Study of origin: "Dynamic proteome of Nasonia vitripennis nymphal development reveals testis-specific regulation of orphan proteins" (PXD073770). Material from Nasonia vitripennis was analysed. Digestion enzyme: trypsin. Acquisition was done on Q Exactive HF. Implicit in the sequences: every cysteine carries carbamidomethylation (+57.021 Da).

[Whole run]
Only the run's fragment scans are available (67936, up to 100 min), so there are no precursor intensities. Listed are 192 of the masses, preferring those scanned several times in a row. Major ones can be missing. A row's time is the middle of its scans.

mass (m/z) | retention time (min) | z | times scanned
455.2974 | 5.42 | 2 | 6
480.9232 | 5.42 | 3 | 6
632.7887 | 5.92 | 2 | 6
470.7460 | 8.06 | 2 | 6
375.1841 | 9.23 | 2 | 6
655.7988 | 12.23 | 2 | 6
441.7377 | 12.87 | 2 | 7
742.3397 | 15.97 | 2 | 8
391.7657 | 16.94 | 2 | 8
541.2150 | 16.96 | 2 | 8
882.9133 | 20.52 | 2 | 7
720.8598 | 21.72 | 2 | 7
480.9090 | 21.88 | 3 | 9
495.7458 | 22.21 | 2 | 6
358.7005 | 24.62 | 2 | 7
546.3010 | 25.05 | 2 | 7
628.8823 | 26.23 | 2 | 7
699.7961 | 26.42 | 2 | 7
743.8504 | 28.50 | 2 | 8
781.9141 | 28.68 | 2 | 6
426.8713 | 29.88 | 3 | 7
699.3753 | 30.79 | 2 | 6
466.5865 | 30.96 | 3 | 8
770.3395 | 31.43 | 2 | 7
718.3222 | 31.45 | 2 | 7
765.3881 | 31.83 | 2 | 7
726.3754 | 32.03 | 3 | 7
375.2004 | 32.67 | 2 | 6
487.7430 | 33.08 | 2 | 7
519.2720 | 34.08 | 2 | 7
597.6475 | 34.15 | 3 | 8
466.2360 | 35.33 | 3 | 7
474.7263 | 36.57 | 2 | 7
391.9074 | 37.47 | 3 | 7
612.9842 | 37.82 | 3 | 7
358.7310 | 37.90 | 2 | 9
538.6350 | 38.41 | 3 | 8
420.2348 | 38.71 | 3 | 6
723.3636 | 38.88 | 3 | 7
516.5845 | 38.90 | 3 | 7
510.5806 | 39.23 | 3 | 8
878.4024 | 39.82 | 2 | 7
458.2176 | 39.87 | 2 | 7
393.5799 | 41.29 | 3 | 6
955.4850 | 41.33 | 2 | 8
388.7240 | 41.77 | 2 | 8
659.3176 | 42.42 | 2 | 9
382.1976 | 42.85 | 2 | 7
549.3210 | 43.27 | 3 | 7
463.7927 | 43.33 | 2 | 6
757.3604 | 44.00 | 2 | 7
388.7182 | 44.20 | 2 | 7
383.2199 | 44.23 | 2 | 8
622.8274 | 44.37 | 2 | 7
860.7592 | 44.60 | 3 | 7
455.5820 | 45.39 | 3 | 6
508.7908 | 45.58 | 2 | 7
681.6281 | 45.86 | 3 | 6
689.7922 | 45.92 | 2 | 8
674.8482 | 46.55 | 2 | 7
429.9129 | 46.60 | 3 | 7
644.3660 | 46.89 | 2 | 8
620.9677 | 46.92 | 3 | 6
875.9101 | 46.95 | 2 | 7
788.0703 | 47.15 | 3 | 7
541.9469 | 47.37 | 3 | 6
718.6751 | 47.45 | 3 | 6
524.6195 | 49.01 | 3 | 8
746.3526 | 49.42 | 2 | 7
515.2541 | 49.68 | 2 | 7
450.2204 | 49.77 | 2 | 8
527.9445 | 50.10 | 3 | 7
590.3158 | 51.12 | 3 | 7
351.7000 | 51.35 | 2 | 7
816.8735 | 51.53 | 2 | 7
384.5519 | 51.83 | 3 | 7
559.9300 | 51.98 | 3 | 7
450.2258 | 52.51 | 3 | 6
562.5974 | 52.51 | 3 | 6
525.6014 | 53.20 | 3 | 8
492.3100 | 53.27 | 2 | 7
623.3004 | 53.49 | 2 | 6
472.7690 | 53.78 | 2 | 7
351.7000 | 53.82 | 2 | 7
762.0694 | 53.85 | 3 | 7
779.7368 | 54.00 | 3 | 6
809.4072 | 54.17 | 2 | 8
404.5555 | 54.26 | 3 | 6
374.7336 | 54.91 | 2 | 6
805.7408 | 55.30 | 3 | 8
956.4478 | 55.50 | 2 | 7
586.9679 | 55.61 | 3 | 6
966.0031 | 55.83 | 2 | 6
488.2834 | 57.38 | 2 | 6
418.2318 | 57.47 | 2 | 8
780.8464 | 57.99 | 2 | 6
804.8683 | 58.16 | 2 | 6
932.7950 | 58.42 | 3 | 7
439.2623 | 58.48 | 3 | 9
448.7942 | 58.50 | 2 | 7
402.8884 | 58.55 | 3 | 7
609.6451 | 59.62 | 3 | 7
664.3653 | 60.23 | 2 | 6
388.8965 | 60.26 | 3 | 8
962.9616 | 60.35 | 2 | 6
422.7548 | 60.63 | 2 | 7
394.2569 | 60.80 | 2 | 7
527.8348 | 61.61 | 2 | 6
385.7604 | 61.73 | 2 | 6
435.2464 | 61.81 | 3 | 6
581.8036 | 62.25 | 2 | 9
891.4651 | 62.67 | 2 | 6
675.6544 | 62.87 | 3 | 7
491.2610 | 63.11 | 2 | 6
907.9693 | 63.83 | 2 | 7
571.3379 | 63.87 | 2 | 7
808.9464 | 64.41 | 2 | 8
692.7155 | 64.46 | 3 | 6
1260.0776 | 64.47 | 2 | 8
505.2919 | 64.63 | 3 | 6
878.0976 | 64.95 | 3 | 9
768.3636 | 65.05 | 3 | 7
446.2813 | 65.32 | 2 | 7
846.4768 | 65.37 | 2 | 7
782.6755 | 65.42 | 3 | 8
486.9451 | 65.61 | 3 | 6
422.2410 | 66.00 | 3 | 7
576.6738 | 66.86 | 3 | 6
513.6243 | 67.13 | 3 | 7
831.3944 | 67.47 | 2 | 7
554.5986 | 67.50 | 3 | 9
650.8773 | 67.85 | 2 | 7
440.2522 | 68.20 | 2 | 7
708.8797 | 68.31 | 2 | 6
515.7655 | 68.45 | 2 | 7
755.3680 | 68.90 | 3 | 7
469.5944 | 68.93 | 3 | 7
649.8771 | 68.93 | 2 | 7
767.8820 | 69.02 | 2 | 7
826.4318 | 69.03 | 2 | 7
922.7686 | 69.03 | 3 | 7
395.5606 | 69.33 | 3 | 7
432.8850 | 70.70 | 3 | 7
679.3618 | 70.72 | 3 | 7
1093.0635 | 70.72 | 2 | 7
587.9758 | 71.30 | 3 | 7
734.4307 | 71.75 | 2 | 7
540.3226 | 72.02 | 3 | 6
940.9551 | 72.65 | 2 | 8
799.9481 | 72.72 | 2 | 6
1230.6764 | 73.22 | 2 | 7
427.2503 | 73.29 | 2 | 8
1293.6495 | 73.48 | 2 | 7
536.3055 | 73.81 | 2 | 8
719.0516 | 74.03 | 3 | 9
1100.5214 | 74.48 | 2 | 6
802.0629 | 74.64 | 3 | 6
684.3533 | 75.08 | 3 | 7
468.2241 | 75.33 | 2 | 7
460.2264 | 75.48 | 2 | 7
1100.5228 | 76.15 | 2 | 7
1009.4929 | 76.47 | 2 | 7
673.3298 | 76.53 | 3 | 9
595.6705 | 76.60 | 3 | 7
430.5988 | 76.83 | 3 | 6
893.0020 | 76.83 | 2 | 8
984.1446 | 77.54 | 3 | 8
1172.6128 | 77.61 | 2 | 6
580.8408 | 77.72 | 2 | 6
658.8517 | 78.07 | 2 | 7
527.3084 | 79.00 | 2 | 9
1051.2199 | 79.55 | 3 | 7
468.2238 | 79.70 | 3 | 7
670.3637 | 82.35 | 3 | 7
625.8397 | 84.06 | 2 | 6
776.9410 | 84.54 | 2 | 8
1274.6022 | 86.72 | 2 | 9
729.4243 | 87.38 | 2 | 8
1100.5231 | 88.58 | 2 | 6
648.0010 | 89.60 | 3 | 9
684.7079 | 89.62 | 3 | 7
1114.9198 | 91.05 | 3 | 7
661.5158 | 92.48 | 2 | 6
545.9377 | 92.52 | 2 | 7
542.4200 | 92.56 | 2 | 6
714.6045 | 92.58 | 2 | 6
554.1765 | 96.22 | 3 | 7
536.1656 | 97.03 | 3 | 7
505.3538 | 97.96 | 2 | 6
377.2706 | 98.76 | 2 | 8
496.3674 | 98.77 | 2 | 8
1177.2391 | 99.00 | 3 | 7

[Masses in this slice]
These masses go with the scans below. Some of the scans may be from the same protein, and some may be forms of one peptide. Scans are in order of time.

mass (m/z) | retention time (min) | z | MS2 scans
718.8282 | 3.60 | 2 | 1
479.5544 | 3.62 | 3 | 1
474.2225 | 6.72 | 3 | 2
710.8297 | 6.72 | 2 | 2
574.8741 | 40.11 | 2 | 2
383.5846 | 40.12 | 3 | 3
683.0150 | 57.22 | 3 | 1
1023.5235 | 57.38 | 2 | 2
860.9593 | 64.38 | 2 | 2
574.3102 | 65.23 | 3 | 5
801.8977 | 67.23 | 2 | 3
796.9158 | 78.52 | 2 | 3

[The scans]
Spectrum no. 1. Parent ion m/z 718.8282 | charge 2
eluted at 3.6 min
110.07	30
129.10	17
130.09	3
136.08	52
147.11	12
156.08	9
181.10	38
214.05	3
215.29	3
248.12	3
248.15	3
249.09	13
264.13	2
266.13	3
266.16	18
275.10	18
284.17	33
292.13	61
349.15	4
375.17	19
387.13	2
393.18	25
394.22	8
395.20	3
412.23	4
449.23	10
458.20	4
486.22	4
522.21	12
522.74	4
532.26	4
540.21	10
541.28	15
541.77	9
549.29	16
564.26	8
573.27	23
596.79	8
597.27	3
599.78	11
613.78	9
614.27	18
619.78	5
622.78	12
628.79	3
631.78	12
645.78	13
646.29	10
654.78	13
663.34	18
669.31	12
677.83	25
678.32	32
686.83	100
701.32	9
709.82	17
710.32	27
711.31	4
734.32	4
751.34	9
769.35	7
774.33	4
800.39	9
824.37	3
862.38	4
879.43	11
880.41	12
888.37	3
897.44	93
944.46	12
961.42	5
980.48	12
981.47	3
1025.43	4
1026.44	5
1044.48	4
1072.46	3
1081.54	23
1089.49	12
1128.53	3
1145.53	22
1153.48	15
Match: YQTM[Oxidation]PHNHQHK (very high)
Protein: Multifunctional fusion protein (A0A7M7LJ07)
Fragment ions: H immonium (110.07), y_1-H2O (129.10), y_1-NH3 (130.09), Y immonium (136.08), y_1 (147.11), int(TM[Oxidation]) (249.09), a_2 (264.13), y_2-H2O (266.16), b_2-NH3 (275.10), y_2 (284.17), b_2 (292.13), b_3-H2O (375.17), b_3 (393.18), y_3-H2O (394.22), y_3-NH3 (395.20), y_3 (412.23), y_7²⁺ (449.23), int(PHNH) (486.22), b_4-H2O (522.21), y_8²⁺ (522.74), y_4-NH3 (532.26), b_4 (540.21), y_4 (549.29), y_9-H2O²⁺ (564.26), y_9²⁺ (573.27), y_10-NH3²⁺ (628.79), b_10²⁺ (645.78), y_5 (663.34), precursor-CH4SO²⁺ (686.83), precursor-H2O²⁺ (709.82), precursor-NH3²⁺ (710.32), int(PHNHQH) (751.34), b_6 (774.33), y_6 (800.39), b_7-CH4SO (824.37), y_7-NH3 (880.41), b_7 (888.37), y_7 (897.44), b_8-CH4SO (961.42), y_8-CH4SO (980.48), b_8 (1025.43), y_8 (1044.48), y_9-CH4SO (1081.54), b_9-CH4SO (1089.49), y_9 (1145.53), b_9 (1153.48)

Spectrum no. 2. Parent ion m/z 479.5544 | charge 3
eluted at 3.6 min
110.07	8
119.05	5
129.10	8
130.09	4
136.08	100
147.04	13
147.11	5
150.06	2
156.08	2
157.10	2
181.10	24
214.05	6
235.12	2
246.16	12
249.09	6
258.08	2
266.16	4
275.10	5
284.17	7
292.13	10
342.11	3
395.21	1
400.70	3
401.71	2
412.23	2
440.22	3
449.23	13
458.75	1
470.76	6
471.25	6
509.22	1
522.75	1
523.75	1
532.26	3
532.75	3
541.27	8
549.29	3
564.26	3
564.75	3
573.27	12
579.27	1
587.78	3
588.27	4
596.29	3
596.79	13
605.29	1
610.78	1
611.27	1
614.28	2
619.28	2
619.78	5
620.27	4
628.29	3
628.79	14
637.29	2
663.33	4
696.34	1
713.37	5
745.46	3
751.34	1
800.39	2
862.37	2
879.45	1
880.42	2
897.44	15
The same neutral mass as scan 1, at another charge and at about the same time. Shared peaks include scan 1's y_3, y_4, y_5, y_6, y_7, y_7²⁺, y_8²⁺ and y_9²⁺.
Match: YQTM[Oxidation]PHNHQHK (very high)
Protein: Multifunctional fusion protein (A0A7M7LJ07)
Fragment ions: H immonium (110.07), y_1-H2O (129.10), y_1-NH3 (130.09), Y immonium (136.08), y_1 (147.11), int(PH) (235.12), int(TM[Oxidation]) (249.09), y_2-H2O (266.16), b_2-NH3 (275.10), y_2 (284.17), b_2 (292.13), y_3-NH3 (395.21), y_6²⁺ (400.70), y_3 (412.23), y_7²⁺ (449.23), y_8²⁺ (522.75), y_4-NH3 (532.26), y_9-CH4SO²⁺ (541.27), y_4 (549.29), y_9-H2O²⁺ (564.26), y_9-NH3²⁺ (564.75), y_9²⁺ (573.27), y_10-CH4SO²⁺ (605.29), int(PHNHQ) (614.28), y_10-H2O²⁺ (628.29), y_10-NH3²⁺ (628.79), y_10²⁺ (637.29), y_5 (663.33), int(PHNHQH) (751.34), y_6 (800.39), y_7-NH3 (880.42), y_7 (897.44)

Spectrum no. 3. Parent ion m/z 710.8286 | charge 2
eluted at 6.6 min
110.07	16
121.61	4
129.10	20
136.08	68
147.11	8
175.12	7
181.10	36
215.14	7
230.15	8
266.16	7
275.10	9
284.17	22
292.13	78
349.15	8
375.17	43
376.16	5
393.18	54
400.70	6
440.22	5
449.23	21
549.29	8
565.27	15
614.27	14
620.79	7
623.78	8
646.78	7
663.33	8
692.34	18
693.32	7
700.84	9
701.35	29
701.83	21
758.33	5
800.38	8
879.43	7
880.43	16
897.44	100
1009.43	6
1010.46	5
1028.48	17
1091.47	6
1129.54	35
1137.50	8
Relative to scan 2, this peptide measures about 16.00 Da lighter. Shared peaks include scan 2's y_1, y_2, y_4, y_5, y_6, y_6²⁺, y_7 and y_7²⁺. Moved by the same mass, divided by the ion's charge: that scan's y_9²⁺ to 565.27.
Match: YQTMPHNHQHK (very high)
Protein: Multifunctional fusion protein (A0A7M7LJ07)
Fragment ions: H immonium (110.07), y_1-H2O (129.10), Y immonium (136.08), y_1 (147.11), y_2-H2O (266.16), b_2-NH3 (275.10), y_2 (284.17), b_2 (292.13), b_3-H2O (375.17), b_3-NH3 (376.16), b_3 (393.18), y_6²⁺ (400.70), y_7²⁺ (449.23), y_4 (549.29), y_9²⁺ (565.27), y_10-NH3²⁺ (620.79), y_5 (663.33), precursor-H2O²⁺ (701.83), b_6 (758.33), y_6 (800.38), y_7-NH3 (880.43), y_7 (897.44), b_8 (1009.43), y_8 (1028.48), y_9 (1129.54), b_9 (1137.50)

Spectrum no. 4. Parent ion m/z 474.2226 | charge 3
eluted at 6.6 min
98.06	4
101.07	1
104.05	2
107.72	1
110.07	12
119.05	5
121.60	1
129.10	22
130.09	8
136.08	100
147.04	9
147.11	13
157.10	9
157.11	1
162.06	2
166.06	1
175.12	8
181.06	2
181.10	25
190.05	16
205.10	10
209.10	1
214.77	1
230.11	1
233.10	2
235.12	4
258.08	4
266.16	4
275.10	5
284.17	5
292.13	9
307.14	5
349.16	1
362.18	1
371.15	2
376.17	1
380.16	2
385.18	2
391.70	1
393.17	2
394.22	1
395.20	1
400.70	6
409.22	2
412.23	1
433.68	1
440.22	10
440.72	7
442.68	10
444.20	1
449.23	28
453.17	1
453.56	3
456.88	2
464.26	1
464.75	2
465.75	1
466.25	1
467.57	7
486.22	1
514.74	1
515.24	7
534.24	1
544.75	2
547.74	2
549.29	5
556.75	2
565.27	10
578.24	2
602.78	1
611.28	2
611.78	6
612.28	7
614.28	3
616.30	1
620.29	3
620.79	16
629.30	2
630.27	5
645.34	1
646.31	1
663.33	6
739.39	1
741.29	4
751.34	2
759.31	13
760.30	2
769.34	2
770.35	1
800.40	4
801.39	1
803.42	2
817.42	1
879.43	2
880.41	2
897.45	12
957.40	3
Same neutral mass as scan 3, in a different charge state and at about the same time. Recurring here: that scan's y_2, y_4, y_5, y_6, y_6²⁺, y_7, y_7²⁺ and y_9²⁺.
Match: YQTMPHNHQHK (very high)
Protein: Multifunctional fusion protein (A0A7M7LJ07)
Fragment ions: Q immonium (101.07), M immonium (104.05), H immonium (110.07), y_1-H2O (129.10), y_1-NH3 (130.09), Y immonium (136.08), y_1 (147.11), int(TM-CO) (205.10), int(QT) (230.11), int(TM) (233.10), int(PH) (235.12), y_2-H2O (266.16), b_2-NH3 (275.10), y_2 (284.17), b_2 (292.13), int(PHN) (349.16), b_6-NH3²⁺ (371.15), b_3 (393.17), y_3-H2O (394.22), y_3-NH3 (395.20), y_6²⁺ (400.70), y_3 (412.23), y_7-NH3²⁺ (440.72), y_7²⁺ (449.23), int(PHNH) (486.22), y_8²⁺ (514.74), y_4 (549.29), y_9-NH3²⁺ (556.75), y_9²⁺ (565.27), int(PHNHQ) (614.28), y_10-H2O²⁺ (620.29), y_10-NH3²⁺ (620.79), y_10²⁺ (629.30), y_5-NH3 (646.31), y_5 (663.33), b_6-NH3 (741.29), int(PHNHQH) (751.34), y_6 (800.40), y_7-NH3 (880.41), y_7 (897.45)

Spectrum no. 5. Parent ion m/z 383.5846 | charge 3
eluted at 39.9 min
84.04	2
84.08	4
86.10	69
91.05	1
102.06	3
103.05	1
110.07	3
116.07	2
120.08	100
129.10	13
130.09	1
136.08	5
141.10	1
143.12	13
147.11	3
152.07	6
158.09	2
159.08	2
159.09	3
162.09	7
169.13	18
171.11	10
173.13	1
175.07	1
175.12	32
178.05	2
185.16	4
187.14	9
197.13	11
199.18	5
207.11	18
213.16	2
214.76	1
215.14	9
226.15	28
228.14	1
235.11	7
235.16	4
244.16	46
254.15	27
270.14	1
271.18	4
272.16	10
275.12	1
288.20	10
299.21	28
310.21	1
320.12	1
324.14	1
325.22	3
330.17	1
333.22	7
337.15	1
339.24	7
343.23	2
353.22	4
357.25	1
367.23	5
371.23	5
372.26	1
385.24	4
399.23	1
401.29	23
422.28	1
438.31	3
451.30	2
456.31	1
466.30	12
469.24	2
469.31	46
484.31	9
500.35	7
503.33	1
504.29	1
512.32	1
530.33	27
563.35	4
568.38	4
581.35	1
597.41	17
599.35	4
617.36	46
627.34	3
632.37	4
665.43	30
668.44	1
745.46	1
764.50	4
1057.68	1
Match: LGTIVPVPKPK (very high)
Protein: Multifunctional fusion protein (A0A7M7LJ07)
Fragment ions: K-NH3 immonium (84.08), L/I immonium (86.10), y_1-H2O (129.10), y_1-NH3 (130.09), a_2 (143.12), y_1 (147.11), b_2 (171.11), y_2-H2O (226.15), y_4²⁺ (235.16), y_2 (244.16), b_3-H2O (254.15), b_3 (272.16), int(IVP) (310.21), int(VPK) (325.22), y_6²⁺ (333.22), a_4 (357.25), b_4-H2O (367.23), int(GTIV) (371.23), y_3 (372.26), b_4 (385.24), int(PVPK) (422.28), y_4-H2O (451.30), a_5 (456.31), b_5-H2O (466.30), y_4 (469.31), b_5 (484.31), b_6-H2O (563.35), y_5 (568.38), y_6 (665.43), y_7 (764.50)

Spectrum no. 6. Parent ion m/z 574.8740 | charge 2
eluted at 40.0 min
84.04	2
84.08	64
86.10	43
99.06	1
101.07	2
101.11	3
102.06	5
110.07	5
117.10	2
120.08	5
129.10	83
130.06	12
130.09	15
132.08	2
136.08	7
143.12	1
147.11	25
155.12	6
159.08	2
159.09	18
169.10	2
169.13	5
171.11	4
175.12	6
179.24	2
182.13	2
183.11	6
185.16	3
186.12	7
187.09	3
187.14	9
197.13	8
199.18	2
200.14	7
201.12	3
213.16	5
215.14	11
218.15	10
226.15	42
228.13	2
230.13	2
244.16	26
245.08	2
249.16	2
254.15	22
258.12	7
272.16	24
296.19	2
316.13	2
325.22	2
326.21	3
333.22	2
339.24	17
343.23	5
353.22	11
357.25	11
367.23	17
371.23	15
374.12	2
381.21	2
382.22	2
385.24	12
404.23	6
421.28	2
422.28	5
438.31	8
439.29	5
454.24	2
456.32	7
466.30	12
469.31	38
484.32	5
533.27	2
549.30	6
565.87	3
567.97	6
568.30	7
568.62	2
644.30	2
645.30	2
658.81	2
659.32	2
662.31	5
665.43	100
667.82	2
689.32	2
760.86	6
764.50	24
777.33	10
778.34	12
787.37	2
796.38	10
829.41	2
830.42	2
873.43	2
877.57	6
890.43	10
The same neutral mass as scan 5, at another charge and at about the same time. Shared peaks include that scan's b_4, b_5, y_1, y_2, y_4, y_6, y_6²⁺ and y_7.
Match: LGTIVPVPKPK (very high)
Protein: Multifunctional fusion protein (A0A7M7LJ07)
Fragment ions: K-NH3 immonium (84.08), L/I immonium (86.10), K immonium (101.11), y_1-H2O (129.10), y_1-NH3 (130.09), a_2 (143.12), y_1 (147.11), int(GT) (159.08), int(VP-CO) (169.13), b_2 (171.11), int(IV-CO) (185.16), int(TI-CO) (187.14), int(VP) (197.13), int(IV) (213.16), int(TI) (215.14), y_2-H2O (226.15), y_2 (244.16), b_3-H2O (254.15), b_3 (272.16), int(VPV) (296.19), int(VPK) (325.22), y_6²⁺ (333.22), a_4 (357.25), b_4-H2O (367.23), int(GTIV) (371.23), b_4 (385.24), int(PVPK) (422.28), y_8²⁺ (439.29), a_5 (456.32), b_5-H2O (466.30), y_4 (469.31), b_5 (484.32), precursor-H2O²⁺ (565.87), y_6 (665.43), y_7 (764.50), y_8 (877.57)

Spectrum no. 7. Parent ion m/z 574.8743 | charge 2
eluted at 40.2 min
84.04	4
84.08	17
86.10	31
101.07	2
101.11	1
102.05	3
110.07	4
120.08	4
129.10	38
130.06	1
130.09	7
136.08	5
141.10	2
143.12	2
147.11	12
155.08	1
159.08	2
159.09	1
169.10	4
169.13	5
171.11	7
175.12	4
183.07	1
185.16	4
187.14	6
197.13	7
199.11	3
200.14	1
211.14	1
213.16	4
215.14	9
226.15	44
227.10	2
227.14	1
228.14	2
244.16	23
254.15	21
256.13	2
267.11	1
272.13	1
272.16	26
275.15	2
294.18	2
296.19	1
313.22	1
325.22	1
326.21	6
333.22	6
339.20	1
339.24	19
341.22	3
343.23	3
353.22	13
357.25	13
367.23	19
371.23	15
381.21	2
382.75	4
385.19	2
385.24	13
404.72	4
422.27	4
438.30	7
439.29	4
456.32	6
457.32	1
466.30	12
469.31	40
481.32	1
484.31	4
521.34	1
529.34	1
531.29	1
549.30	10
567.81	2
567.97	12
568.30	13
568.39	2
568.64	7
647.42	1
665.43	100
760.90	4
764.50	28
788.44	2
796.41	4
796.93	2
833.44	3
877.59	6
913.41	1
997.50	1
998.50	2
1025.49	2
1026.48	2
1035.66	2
The same precursor as scan 6 and at about the same time. Recurring here: that scan's y_1, y_2, y_4, y_6, y_6²⁺, y_7, y_8 and y_8²⁺.
Match: LGTIVPVPKPK (very high)
Protein: Multifunctional fusion protein (A0A7M7LJ07)
Fragment ions: K-NH3 immonium (84.08), L/I immonium (86.10), K immonium (101.11), y_1-H2O (129.10), y_1-NH3 (130.09), a_2 (143.12), y_1 (147.11), int(GT) (159.08), int(VP-CO) (169.13), b_2 (171.11), int(IV-CO) (185.16), int(TI-CO) (187.14), int(VP) (197.13), int(IV) (213.16), int(TI) (215.14), y_2-H2O (226.15), y_2-NH3 (227.14), y_2 (244.16), b_3-H2O (254.15), b_3 (272.16), int(PVP) (294.18), int(VPV) (296.19), int(VPK) (325.22), y_6²⁺ (333.22), a_4 (357.25), b_4-H2O (367.23), int(GTIV) (371.23), y_7²⁺ (382.75), b_4 (385.24), int(PVPK) (422.27), y_8²⁺ (439.29), a_5 (456.32), b_5-H2O (466.30), y_4 (469.31), b_5 (484.31), y_6 (665.43), y_7 (764.50), y_8 (877.59), y_10 (1035.66)

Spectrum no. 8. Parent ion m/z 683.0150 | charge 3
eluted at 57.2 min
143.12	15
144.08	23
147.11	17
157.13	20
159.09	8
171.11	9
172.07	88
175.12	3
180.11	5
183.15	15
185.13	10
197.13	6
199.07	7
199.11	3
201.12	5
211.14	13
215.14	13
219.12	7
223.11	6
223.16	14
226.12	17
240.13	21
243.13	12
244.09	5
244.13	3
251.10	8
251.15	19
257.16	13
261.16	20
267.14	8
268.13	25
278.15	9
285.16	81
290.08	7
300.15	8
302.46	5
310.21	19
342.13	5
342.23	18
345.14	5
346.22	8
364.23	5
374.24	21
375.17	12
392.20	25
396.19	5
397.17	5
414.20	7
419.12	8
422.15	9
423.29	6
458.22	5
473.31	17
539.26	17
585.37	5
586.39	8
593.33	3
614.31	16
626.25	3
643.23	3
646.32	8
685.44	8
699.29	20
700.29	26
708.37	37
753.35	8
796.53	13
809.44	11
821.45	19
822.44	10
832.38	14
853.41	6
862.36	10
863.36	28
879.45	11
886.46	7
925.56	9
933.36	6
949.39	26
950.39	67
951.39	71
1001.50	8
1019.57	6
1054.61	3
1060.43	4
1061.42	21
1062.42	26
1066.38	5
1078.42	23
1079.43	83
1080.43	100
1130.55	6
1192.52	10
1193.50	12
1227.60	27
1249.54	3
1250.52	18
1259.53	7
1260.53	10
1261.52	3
Match: ALDKM[Oxidation]AGECEEIPIVIGGK with an M+1 precursor (high)
Protein: Multifunctional fusion protein (A0A7M7LJ07)
Fragment ions: y_1 (147.11), a_2 (157.13), b_2 (185.13), y_3-NH3 (244.13), y_3 (261.16), b_3 (300.15), y_7²⁺ (342.23), y_4 (374.24), y_5 (473.31), y_6 (586.39), b_6 (646.32), y_8 (796.53), b_8 (832.38), y_9 (925.56), y_10 (1054.61), b_11 (1250.52)

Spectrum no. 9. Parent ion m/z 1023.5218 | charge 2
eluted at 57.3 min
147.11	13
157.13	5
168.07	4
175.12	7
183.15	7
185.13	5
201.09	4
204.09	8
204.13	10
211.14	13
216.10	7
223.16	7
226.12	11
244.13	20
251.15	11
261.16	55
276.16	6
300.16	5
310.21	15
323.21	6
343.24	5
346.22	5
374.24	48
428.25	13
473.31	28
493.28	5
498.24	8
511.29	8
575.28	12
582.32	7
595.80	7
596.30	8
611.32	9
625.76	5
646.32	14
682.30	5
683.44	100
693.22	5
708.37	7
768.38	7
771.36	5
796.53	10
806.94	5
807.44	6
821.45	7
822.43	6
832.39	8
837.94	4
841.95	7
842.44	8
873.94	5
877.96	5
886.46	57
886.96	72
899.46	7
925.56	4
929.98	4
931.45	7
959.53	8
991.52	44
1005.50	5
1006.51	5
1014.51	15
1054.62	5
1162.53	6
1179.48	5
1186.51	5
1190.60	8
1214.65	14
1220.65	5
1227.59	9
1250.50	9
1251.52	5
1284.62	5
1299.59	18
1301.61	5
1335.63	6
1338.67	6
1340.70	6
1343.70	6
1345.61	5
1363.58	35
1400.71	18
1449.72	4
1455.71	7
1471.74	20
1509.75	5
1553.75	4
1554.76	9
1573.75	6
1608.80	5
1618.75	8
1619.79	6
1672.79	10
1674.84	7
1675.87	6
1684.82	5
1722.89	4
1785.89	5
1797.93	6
Match: ALDKM[Oxidation]AGECEEIPIVIGGK (high)
Protein: Multifunctional fusion protein (A0A7M7LJ07)
Fragment ions: y_1 (147.11), a_2 (157.13), int(IP-CO) (183.15), b_2 (185.13), y_2 (204.13), int(IP) (211.14), y_3-NH3 (244.13), y_3 (261.16), b_3 (300.16), int(PIV) (310.21), y_4 (374.24), b_4 (428.25), y_5 (473.31), b_5-CH4SO (511.29), b_5 (575.28), b_6-CH4SO (582.32), b_11²⁺ (625.76), b_6 (646.32), b_12²⁺ (682.30), y_7 (683.44), b_8-CH4SO (768.38), y_8 (796.53), b_8 (832.39), y_16-CH4SO²⁺ (841.95), y_16-CH4SO²⁺ isotope (842.44), y_16²⁺ (873.94), y_9 (925.56), y_17²⁺ (931.45), precursor-CH4SO²⁺ (991.52), precursor-H2O²⁺ (1014.51), y_10 (1054.62), y_11 (1214.65), b_11 (1250.50), b_12-CH4SO (1299.59), y_12 (1343.70), b_12 (1363.58), y_13 (1400.71), y_14 (1471.74), b_15-CH4SO (1608.80), b_15 (1672.79), b_16 (1785.89)

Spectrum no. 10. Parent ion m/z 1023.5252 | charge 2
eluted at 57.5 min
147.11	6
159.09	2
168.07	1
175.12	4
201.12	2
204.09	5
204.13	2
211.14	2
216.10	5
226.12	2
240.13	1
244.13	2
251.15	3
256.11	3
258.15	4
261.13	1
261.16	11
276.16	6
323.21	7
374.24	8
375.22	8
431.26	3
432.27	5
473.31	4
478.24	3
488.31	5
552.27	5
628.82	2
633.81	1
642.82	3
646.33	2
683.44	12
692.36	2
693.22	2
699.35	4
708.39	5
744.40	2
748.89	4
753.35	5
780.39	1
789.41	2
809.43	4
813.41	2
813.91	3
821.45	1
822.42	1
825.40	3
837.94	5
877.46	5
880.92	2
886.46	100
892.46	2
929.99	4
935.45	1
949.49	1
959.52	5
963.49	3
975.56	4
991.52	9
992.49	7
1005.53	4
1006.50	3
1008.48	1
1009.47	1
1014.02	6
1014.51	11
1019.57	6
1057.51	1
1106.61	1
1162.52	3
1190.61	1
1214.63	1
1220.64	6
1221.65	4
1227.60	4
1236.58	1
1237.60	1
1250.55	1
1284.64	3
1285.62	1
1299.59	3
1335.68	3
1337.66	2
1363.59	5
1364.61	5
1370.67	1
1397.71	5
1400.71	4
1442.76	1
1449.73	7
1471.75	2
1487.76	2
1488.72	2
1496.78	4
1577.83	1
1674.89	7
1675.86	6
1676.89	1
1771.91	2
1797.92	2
The same precursor as scan 9 and at about the same time. The peaks in common include scan 9's y_2, y_3, y_4, y_5, y_7, y_11, y_13 and y_14.
Match: ALDKM[Oxidation]AGECEEIPIVIGGK (high)
Protein: Multifunctional fusion protein (A0A7M7LJ07)
Fragment ions: y_1 (147.11), y_2 (204.13), y_3-NH3 (244.13), y_3 (261.16), y_4 (374.24), y_5 (473.31), b_6 (646.33), y_7 (683.44), precursor-CH4SO²⁺ (991.52), precursor-H2O²⁺ (1014.51), y_11 (1214.63), b_12-CH4SO (1299.59), b_12 (1363.59), y_13 (1400.71), y_14 (1471.75)
Apparently also in the isolation window: WSPPKNDGGSPITGYIVEK, 2+, precursor 1023.02. Ions: y_2 (276.16), y_3 (375.22), y_4 (488.31), y_9 (1019.57), y_10 (1106.61), y_13 (1335.68)

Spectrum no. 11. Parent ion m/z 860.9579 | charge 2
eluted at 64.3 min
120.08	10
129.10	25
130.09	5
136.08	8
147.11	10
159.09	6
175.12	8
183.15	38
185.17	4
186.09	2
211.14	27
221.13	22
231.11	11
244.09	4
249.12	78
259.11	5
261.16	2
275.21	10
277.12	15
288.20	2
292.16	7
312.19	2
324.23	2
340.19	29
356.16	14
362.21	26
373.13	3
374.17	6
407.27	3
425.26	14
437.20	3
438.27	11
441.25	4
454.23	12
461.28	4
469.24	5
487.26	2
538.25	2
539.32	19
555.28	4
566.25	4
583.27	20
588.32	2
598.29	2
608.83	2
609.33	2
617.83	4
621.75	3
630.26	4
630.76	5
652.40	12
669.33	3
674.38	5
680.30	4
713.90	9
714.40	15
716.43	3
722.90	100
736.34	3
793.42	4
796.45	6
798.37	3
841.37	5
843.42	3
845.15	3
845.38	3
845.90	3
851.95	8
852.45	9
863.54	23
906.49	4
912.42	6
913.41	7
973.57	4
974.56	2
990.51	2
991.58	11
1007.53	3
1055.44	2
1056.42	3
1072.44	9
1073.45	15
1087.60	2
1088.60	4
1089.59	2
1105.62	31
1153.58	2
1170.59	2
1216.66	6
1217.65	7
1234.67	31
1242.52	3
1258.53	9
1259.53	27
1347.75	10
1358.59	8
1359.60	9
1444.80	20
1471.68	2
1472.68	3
Match: EFPLENEPILTYKK (very high)
Protein: Multifunctional fusion protein (A0A7M7LJ07)
Fragment ions: F immonium (120.08), y_1-H2O (129.10), y_1-NH3 (130.09), Y immonium (136.08), y_1 (147.11), int(PL-CO) (183.15), int(PL) (211.14), int(EN) (244.09), a_2 (249.12), b_2-H2O (259.11), y_2 (275.21), b_2 (277.12), int(YK) (292.16), int(PIL) (324.23), int(PLE) (340.19), b_3-H2O (356.16), b_3 (374.17), y_3 (438.27), int(PLEN) (454.23), b_4-H2O (469.24), b_4 (487.26), y_4 (539.32), int(PLENE) (583.27), b_5-H2O (598.29), y_10-H2O²⁺ (608.83), y_10-NH3²⁺ (609.33), y_10²⁺ (617.83), y_5 (652.40), y_11²⁺ (674.38), y_12-H2O²⁺ (713.90), y_12-NH3²⁺ (714.40), int(PILTYK) (716.43), y_12²⁺ (722.90), y_13²⁺ (796.45), b_7-H2O (841.37), precursor-H2O²⁺ (851.95), precursor-NH3²⁺ (852.45), y_8-H2O (973.57), y_8-NH3 (974.56), y_8 (991.58), y_9-NH3 (1088.60), y_9 (1105.62), y_10-H2O (1216.66), y_10-H2O isotope (1217.65), y_10 (1234.67), y_11 (1347.75), y_12 (1444.80)

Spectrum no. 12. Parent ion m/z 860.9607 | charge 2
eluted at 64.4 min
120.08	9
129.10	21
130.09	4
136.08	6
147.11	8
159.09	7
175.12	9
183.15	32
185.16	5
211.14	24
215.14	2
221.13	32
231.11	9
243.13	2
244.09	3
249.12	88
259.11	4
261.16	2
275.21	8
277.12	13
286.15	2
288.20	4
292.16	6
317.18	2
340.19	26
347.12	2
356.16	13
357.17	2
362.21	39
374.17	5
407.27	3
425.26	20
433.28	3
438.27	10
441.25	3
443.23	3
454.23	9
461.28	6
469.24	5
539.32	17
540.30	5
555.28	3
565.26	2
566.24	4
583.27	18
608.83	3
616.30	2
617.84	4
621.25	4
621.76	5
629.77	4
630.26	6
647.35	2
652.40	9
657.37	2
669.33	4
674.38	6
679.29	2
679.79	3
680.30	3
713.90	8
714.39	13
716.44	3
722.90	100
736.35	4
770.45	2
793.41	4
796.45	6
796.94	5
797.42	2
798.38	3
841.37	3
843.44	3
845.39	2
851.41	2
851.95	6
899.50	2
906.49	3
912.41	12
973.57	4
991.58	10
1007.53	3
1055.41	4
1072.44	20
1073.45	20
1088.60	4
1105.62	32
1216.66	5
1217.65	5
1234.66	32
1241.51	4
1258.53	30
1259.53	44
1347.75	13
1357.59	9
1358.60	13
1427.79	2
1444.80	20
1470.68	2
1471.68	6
The same precursor as scan 11 and at about the same time. Shared peaks include that scan's y_9, y_10, y_10²⁺, y_11, y_11²⁺, y_12, y_12²⁺ and y_13²⁺.
Match: EFPLENEPILTYKK (very high)
Protein: Multifunctional fusion protein (A0A7M7LJ07)
Fragment ions: F immonium (120.08), y_1-H2O (129.10), y_1-NH3 (130.09), Y immonium (136.08), y_1 (147.11), int(PL-CO) (183.15), int(PL) (211.14), int(LT) (215.14), int(LE) (243.13), int(EN) (244.09), a_2 (249.12), b_2-H2O (259.11), y_2 (275.21), b_2 (277.12), int(YK) (292.16), int(PLE) (340.19), b_3-H2O (356.16), b_3 (374.17), y_3 (438.27), int(PLEN) (454.23), b_4-H2O (469.24), y_4 (539.32), int(PLENE) (583.27), y_10-H2O²⁺ (608.83), b_5 (616.30), y_10²⁺ (617.84), y_5 (652.40), y_11²⁺ (674.38), y_12-H2O²⁺ (713.90), y_12-NH3²⁺ (714.39), y_12²⁺ (722.90), y_13²⁺ (796.45), b_7-H2O (841.37), precursor-H2O²⁺ (851.95), y_8-H2O (973.57), y_8 (991.58), y_9-NH3 (1088.60), y_9 (1105.62), y_10-H2O (1216.66), y_10-NH3 (1217.65), y_10 (1234.66), y_11 (1347.75), y_12 (1444.80)

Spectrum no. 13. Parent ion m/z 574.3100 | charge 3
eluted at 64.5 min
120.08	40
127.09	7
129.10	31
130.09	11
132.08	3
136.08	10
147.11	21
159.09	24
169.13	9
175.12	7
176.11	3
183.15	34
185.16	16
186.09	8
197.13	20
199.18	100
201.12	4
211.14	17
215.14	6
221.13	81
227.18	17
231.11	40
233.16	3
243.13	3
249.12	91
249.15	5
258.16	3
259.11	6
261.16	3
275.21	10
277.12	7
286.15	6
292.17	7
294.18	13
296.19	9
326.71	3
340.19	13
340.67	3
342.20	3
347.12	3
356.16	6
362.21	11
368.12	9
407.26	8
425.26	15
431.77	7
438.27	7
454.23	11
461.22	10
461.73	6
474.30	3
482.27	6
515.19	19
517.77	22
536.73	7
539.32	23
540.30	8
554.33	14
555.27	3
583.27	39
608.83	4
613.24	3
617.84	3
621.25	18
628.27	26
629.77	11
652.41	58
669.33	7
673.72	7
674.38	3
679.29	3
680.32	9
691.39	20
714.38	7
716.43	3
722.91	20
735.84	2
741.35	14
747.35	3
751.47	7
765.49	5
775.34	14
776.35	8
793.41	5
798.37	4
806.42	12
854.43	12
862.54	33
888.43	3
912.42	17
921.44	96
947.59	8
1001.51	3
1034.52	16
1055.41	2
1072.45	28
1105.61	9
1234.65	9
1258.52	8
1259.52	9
The same neutral mass as scan 12, at another charge and at about the same time. Recurring here: that scan's y_3, y_4, y_5, y_9, y_10, y_10²⁺, y_11²⁺ and y_12²⁺.
Match: EFPLENEPILTYKK (very high)
Protein: Multifunctional fusion protein (A0A7M7LJ07)
Fragment ions: F immonium (120.08), y_1-H2O (129.10), y_1-NH3 (130.09), Y immonium (136.08), y_1 (147.11), a_2 (249.12), b_2-H2O (259.11), y_4-H2O²⁺ (261.16), y_2 (275.21), b_2 (277.12), y_5²⁺ (326.71), int(PLE) (340.19), b_3-H2O (356.16), y_7²⁺ (431.77), y_3 (438.27), int(PLEN) (454.23), y_12³⁺ (482.27), y_4 (539.32), int(PLENE) (583.27), y_10-H2O²⁺ (608.83), y_10²⁺ (617.84), y_5 (652.41), y_11²⁺ (674.38), int(PLENEP) (680.32), y_12-NH3²⁺ (714.38), int(PILTYK) (716.43), y_12²⁺ (722.91), y_6 (765.49), y_7 (862.54), y_9 (1105.61), y_10 (1234.65)

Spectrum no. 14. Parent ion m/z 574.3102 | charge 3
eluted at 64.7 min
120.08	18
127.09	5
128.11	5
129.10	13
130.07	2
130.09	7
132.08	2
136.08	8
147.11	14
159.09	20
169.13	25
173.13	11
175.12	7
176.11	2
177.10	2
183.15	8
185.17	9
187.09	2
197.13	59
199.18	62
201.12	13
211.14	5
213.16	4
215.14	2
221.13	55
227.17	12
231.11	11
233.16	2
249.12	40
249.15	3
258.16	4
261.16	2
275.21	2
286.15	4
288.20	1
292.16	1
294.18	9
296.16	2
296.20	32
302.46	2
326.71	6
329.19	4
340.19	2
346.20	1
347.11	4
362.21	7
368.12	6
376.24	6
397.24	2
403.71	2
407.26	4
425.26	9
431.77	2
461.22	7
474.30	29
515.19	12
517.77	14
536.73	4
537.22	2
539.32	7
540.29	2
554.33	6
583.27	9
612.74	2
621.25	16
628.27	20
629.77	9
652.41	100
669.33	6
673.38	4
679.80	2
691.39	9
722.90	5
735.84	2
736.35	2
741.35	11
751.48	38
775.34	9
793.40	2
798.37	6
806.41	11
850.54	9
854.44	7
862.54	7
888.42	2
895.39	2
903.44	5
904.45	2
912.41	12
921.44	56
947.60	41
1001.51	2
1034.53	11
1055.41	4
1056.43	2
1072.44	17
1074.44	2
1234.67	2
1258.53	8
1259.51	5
The same precursor as scan 13 and at about the same time. Shared peaks include scan 13's y_1, y_2, y_4, y_5²⁺, y_7, y_7²⁺, y_10 and y_12²⁺.
Match: EFPLENEPILTYKK (very high)
Protein: Multifunctional fusion protein (A0A7M7LJ07)
Fragment ions: F immonium (120.08), y_1-H2O (129.10), y_1-NH3 (130.09), Y immonium (136.08), y_1 (147.11), a_2 (249.12), y_4-H2O²⁺ (261.16), y_2 (275.21), y_5²⁺ (326.71), int(PLE) (340.19), y_7²⁺ (431.77), y_4 (539.32), int(PLENE) (583.27), y_12²⁺ (722.90), y_7 (862.54), y_10 (1234.67)

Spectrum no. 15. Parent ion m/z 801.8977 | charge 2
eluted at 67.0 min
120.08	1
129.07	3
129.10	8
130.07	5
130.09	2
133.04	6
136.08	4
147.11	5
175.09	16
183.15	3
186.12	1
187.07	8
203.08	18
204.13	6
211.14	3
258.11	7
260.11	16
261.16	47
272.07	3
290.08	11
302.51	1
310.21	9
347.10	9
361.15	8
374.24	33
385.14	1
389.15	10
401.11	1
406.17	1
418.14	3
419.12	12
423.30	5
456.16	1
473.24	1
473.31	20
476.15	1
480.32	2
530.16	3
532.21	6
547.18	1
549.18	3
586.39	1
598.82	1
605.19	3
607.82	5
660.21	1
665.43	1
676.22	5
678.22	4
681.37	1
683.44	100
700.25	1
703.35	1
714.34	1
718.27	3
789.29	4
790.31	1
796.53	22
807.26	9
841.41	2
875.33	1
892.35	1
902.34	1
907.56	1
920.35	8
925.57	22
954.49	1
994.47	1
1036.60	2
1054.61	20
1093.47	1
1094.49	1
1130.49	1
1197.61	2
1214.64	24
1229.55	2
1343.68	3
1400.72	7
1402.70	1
Relative to scan 9, this peptide measures about 443.25 Da lighter. Shared peaks include that scan's y_5, y_7, y_8, y_9, y_10, y_11, y_12 and y_13. Moved by the same mass: that scan's b_8 to 389.15 (b_4 here), b_11 to 807.26 (b_7 here), b_12 to 920.35 (b_8 here), b_15 to 1229.55 (b_11 here).
Match: MAGECEEIPIVIGGK (very high)
Protein: Multifunctional fusion protein (A0A7M7LJ07)
Fragment ions: int(AG) (129.07), y_1-H2O (129.10), y_1-NH3 (130.09), C(cam) immonium (133.04), y_1 (147.11), a_2 (175.09), int(IP-CO) (183.15), y_2-H2O (186.12), int(GE) (187.07), b_2 (203.08), y_2 (204.13), int(IP) (211.14), int(AGE) (258.11), b_3 (260.11), y_3 (261.16), int(EC-H2O) (272.07), int(EC) (290.08), int(PIV) (310.21), int(GEC) (347.10), a_4 (361.15), y_4 (374.24), b_4 (389.15), int(ECE-H2O) (401.11), int(AGEC) (418.14), int(ECE) (419.12), int(IPIV) (423.30), y_5 (473.31), int(GECE) (476.15), int(PIVIG) (480.32), int(CEEI) (532.21), b_5 (549.18), y_6 (586.39), y_11-H2O²⁺ (598.82), y_11²⁺ (607.82), b_6-H2O (660.21), b_6 (678.22), y_7 (683.44), y_8 (796.53), b_7 (807.26), a_8 (892.35), b_8-H2O (902.34), y_9-H2O (907.56), b_8 (920.35), y_9 (925.57), y_10-H2O (1036.60), y_10 (1054.61), b_10 (1130.49), y_11-NH3 (1197.61), y_11 (1214.64), b_11 (1229.55), y_12 (1343.68), y_13 (1400.72)

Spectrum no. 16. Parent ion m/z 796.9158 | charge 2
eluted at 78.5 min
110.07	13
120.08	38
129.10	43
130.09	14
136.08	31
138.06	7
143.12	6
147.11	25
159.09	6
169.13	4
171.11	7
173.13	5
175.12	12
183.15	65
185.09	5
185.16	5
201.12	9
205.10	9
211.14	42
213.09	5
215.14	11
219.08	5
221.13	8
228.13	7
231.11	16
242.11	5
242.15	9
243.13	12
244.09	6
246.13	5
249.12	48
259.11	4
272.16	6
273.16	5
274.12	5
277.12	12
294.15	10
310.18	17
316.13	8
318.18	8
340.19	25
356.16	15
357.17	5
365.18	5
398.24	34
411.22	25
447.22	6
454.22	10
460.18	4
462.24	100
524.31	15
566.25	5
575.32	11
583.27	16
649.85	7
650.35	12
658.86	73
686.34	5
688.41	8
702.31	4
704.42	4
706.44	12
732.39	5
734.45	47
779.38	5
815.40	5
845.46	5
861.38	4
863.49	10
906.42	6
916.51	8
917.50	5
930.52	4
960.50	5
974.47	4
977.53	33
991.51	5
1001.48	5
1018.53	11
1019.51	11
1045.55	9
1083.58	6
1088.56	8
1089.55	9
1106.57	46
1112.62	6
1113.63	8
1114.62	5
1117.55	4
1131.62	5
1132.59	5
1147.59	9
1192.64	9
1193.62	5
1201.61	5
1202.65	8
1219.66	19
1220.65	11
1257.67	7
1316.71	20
Relative to scan 11, the neutral mass is about 128.08 Da lighter. Recurring here: scan 11's b_2 and y_1. Moved by the same mass: scan 11's y_4 to 411.22 (y_3 here), y_5 to 524.31 (y_4 here), y_8 to 863.49 (y_7 here), y_9 to 977.53 (y_8 here), y_10 to 1106.57 (y_9 here).
Match: EFPLENEPILTYK (very high)
Protein: Multifunctional fusion protein (A0A7M7LJ07)
Fragment ions: F immonium (120.08), y_1-H2O (129.10), y_1-NH3 (130.09), Y immonium (136.08), y_1 (147.11), int(PL-CO) (183.15), int(PL) (211.14), int(LT) (215.14), int(LE) (243.13), int(EN) (244.09), a_2 (249.12), b_2-H2O (259.11), b_2 (277.12), y_2 (310.18), int(PLE) (340.19), b_3-H2O (356.16), y_3 (411.22), y_4 (524.31), int(PLENE) (583.27), y_11-H2O²⁺ (649.85), y_11-NH3²⁺ (650.35), y_11²⁺ (658.86), y_12²⁺ (732.39), y_6 (734.45), y_7 (863.49), y_8-NH3 (960.50), y_8 (977.53), y_9-H2O (1088.56), y_9-NH3 (1089.55), y_9 (1106.57), y_10 (1219.66), y_11 (1316.71)
Apparently also in the isolation window: FGLEGCEILIPAM[Oxidation]K, 2+, precursor 797.40. Ions: b_2 (205.10), y_2 (294.15), b_3 (318.18), y_3 (365.18), b_4 (447.22), y_4 (462.24), y_5 (575.32)

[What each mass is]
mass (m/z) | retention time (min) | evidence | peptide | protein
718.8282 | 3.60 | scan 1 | YQTM[Oxidation]PHNHQHK | Multifunctional fusion protein (A0A7M7LJ07)
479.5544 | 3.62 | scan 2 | YQTM[Oxidation]PHNHQHK | Multifunctional fusion protein (A0A7M7LJ07)
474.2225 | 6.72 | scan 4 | YQTMPHNHQHK | Multifunctional fusion protein (A0A7M7LJ07)
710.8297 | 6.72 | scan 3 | YQTMPHNHQHK | Multifunctional fusion protein (A0A7M7LJ07)
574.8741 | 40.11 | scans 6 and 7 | LGTIVPVPKPK | Multifunctional fusion protein (A0A7M7LJ07)
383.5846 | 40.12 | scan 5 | LGTIVPVPKPK | Multifunctional fusion protein (A0A7M7LJ07)
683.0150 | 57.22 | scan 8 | ALDKM[Oxidation]AGECEEIPIVIGGK with an M+1 precursor | Multifunctional fusion protein (A0A7M7LJ07)
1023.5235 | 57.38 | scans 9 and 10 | ALDKM[Oxidation]AGECEEIPIVIGGK | Multifunctional fusion protein (A0A7M7LJ07)
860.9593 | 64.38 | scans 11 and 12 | EFPLENEPILTYKK | Multifunctional fusion protein (A0A7M7LJ07)
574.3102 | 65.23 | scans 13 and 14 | EFPLENEPILTYKK | Multifunctional fusion protein (A0A7M7LJ07)
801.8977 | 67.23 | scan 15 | MAGECEEIPIVIGGK | Multifunctional fusion protein (A0A7M7LJ07)
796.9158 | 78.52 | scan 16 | EFPLENEPILTYK | Multifunctional fusion protein (A0A7M7LJ07)

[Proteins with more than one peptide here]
- Scans 1, 2, 3, 4, 5, 6, 7, 8, 9, 10, 11, 12, 13, 14, 15 and 16: 6 peptides of Multifunctional fusion protein (A0A7M7LJ07). These scans cover residues 22-46, 57-75 and 84-94 of its 568 residues.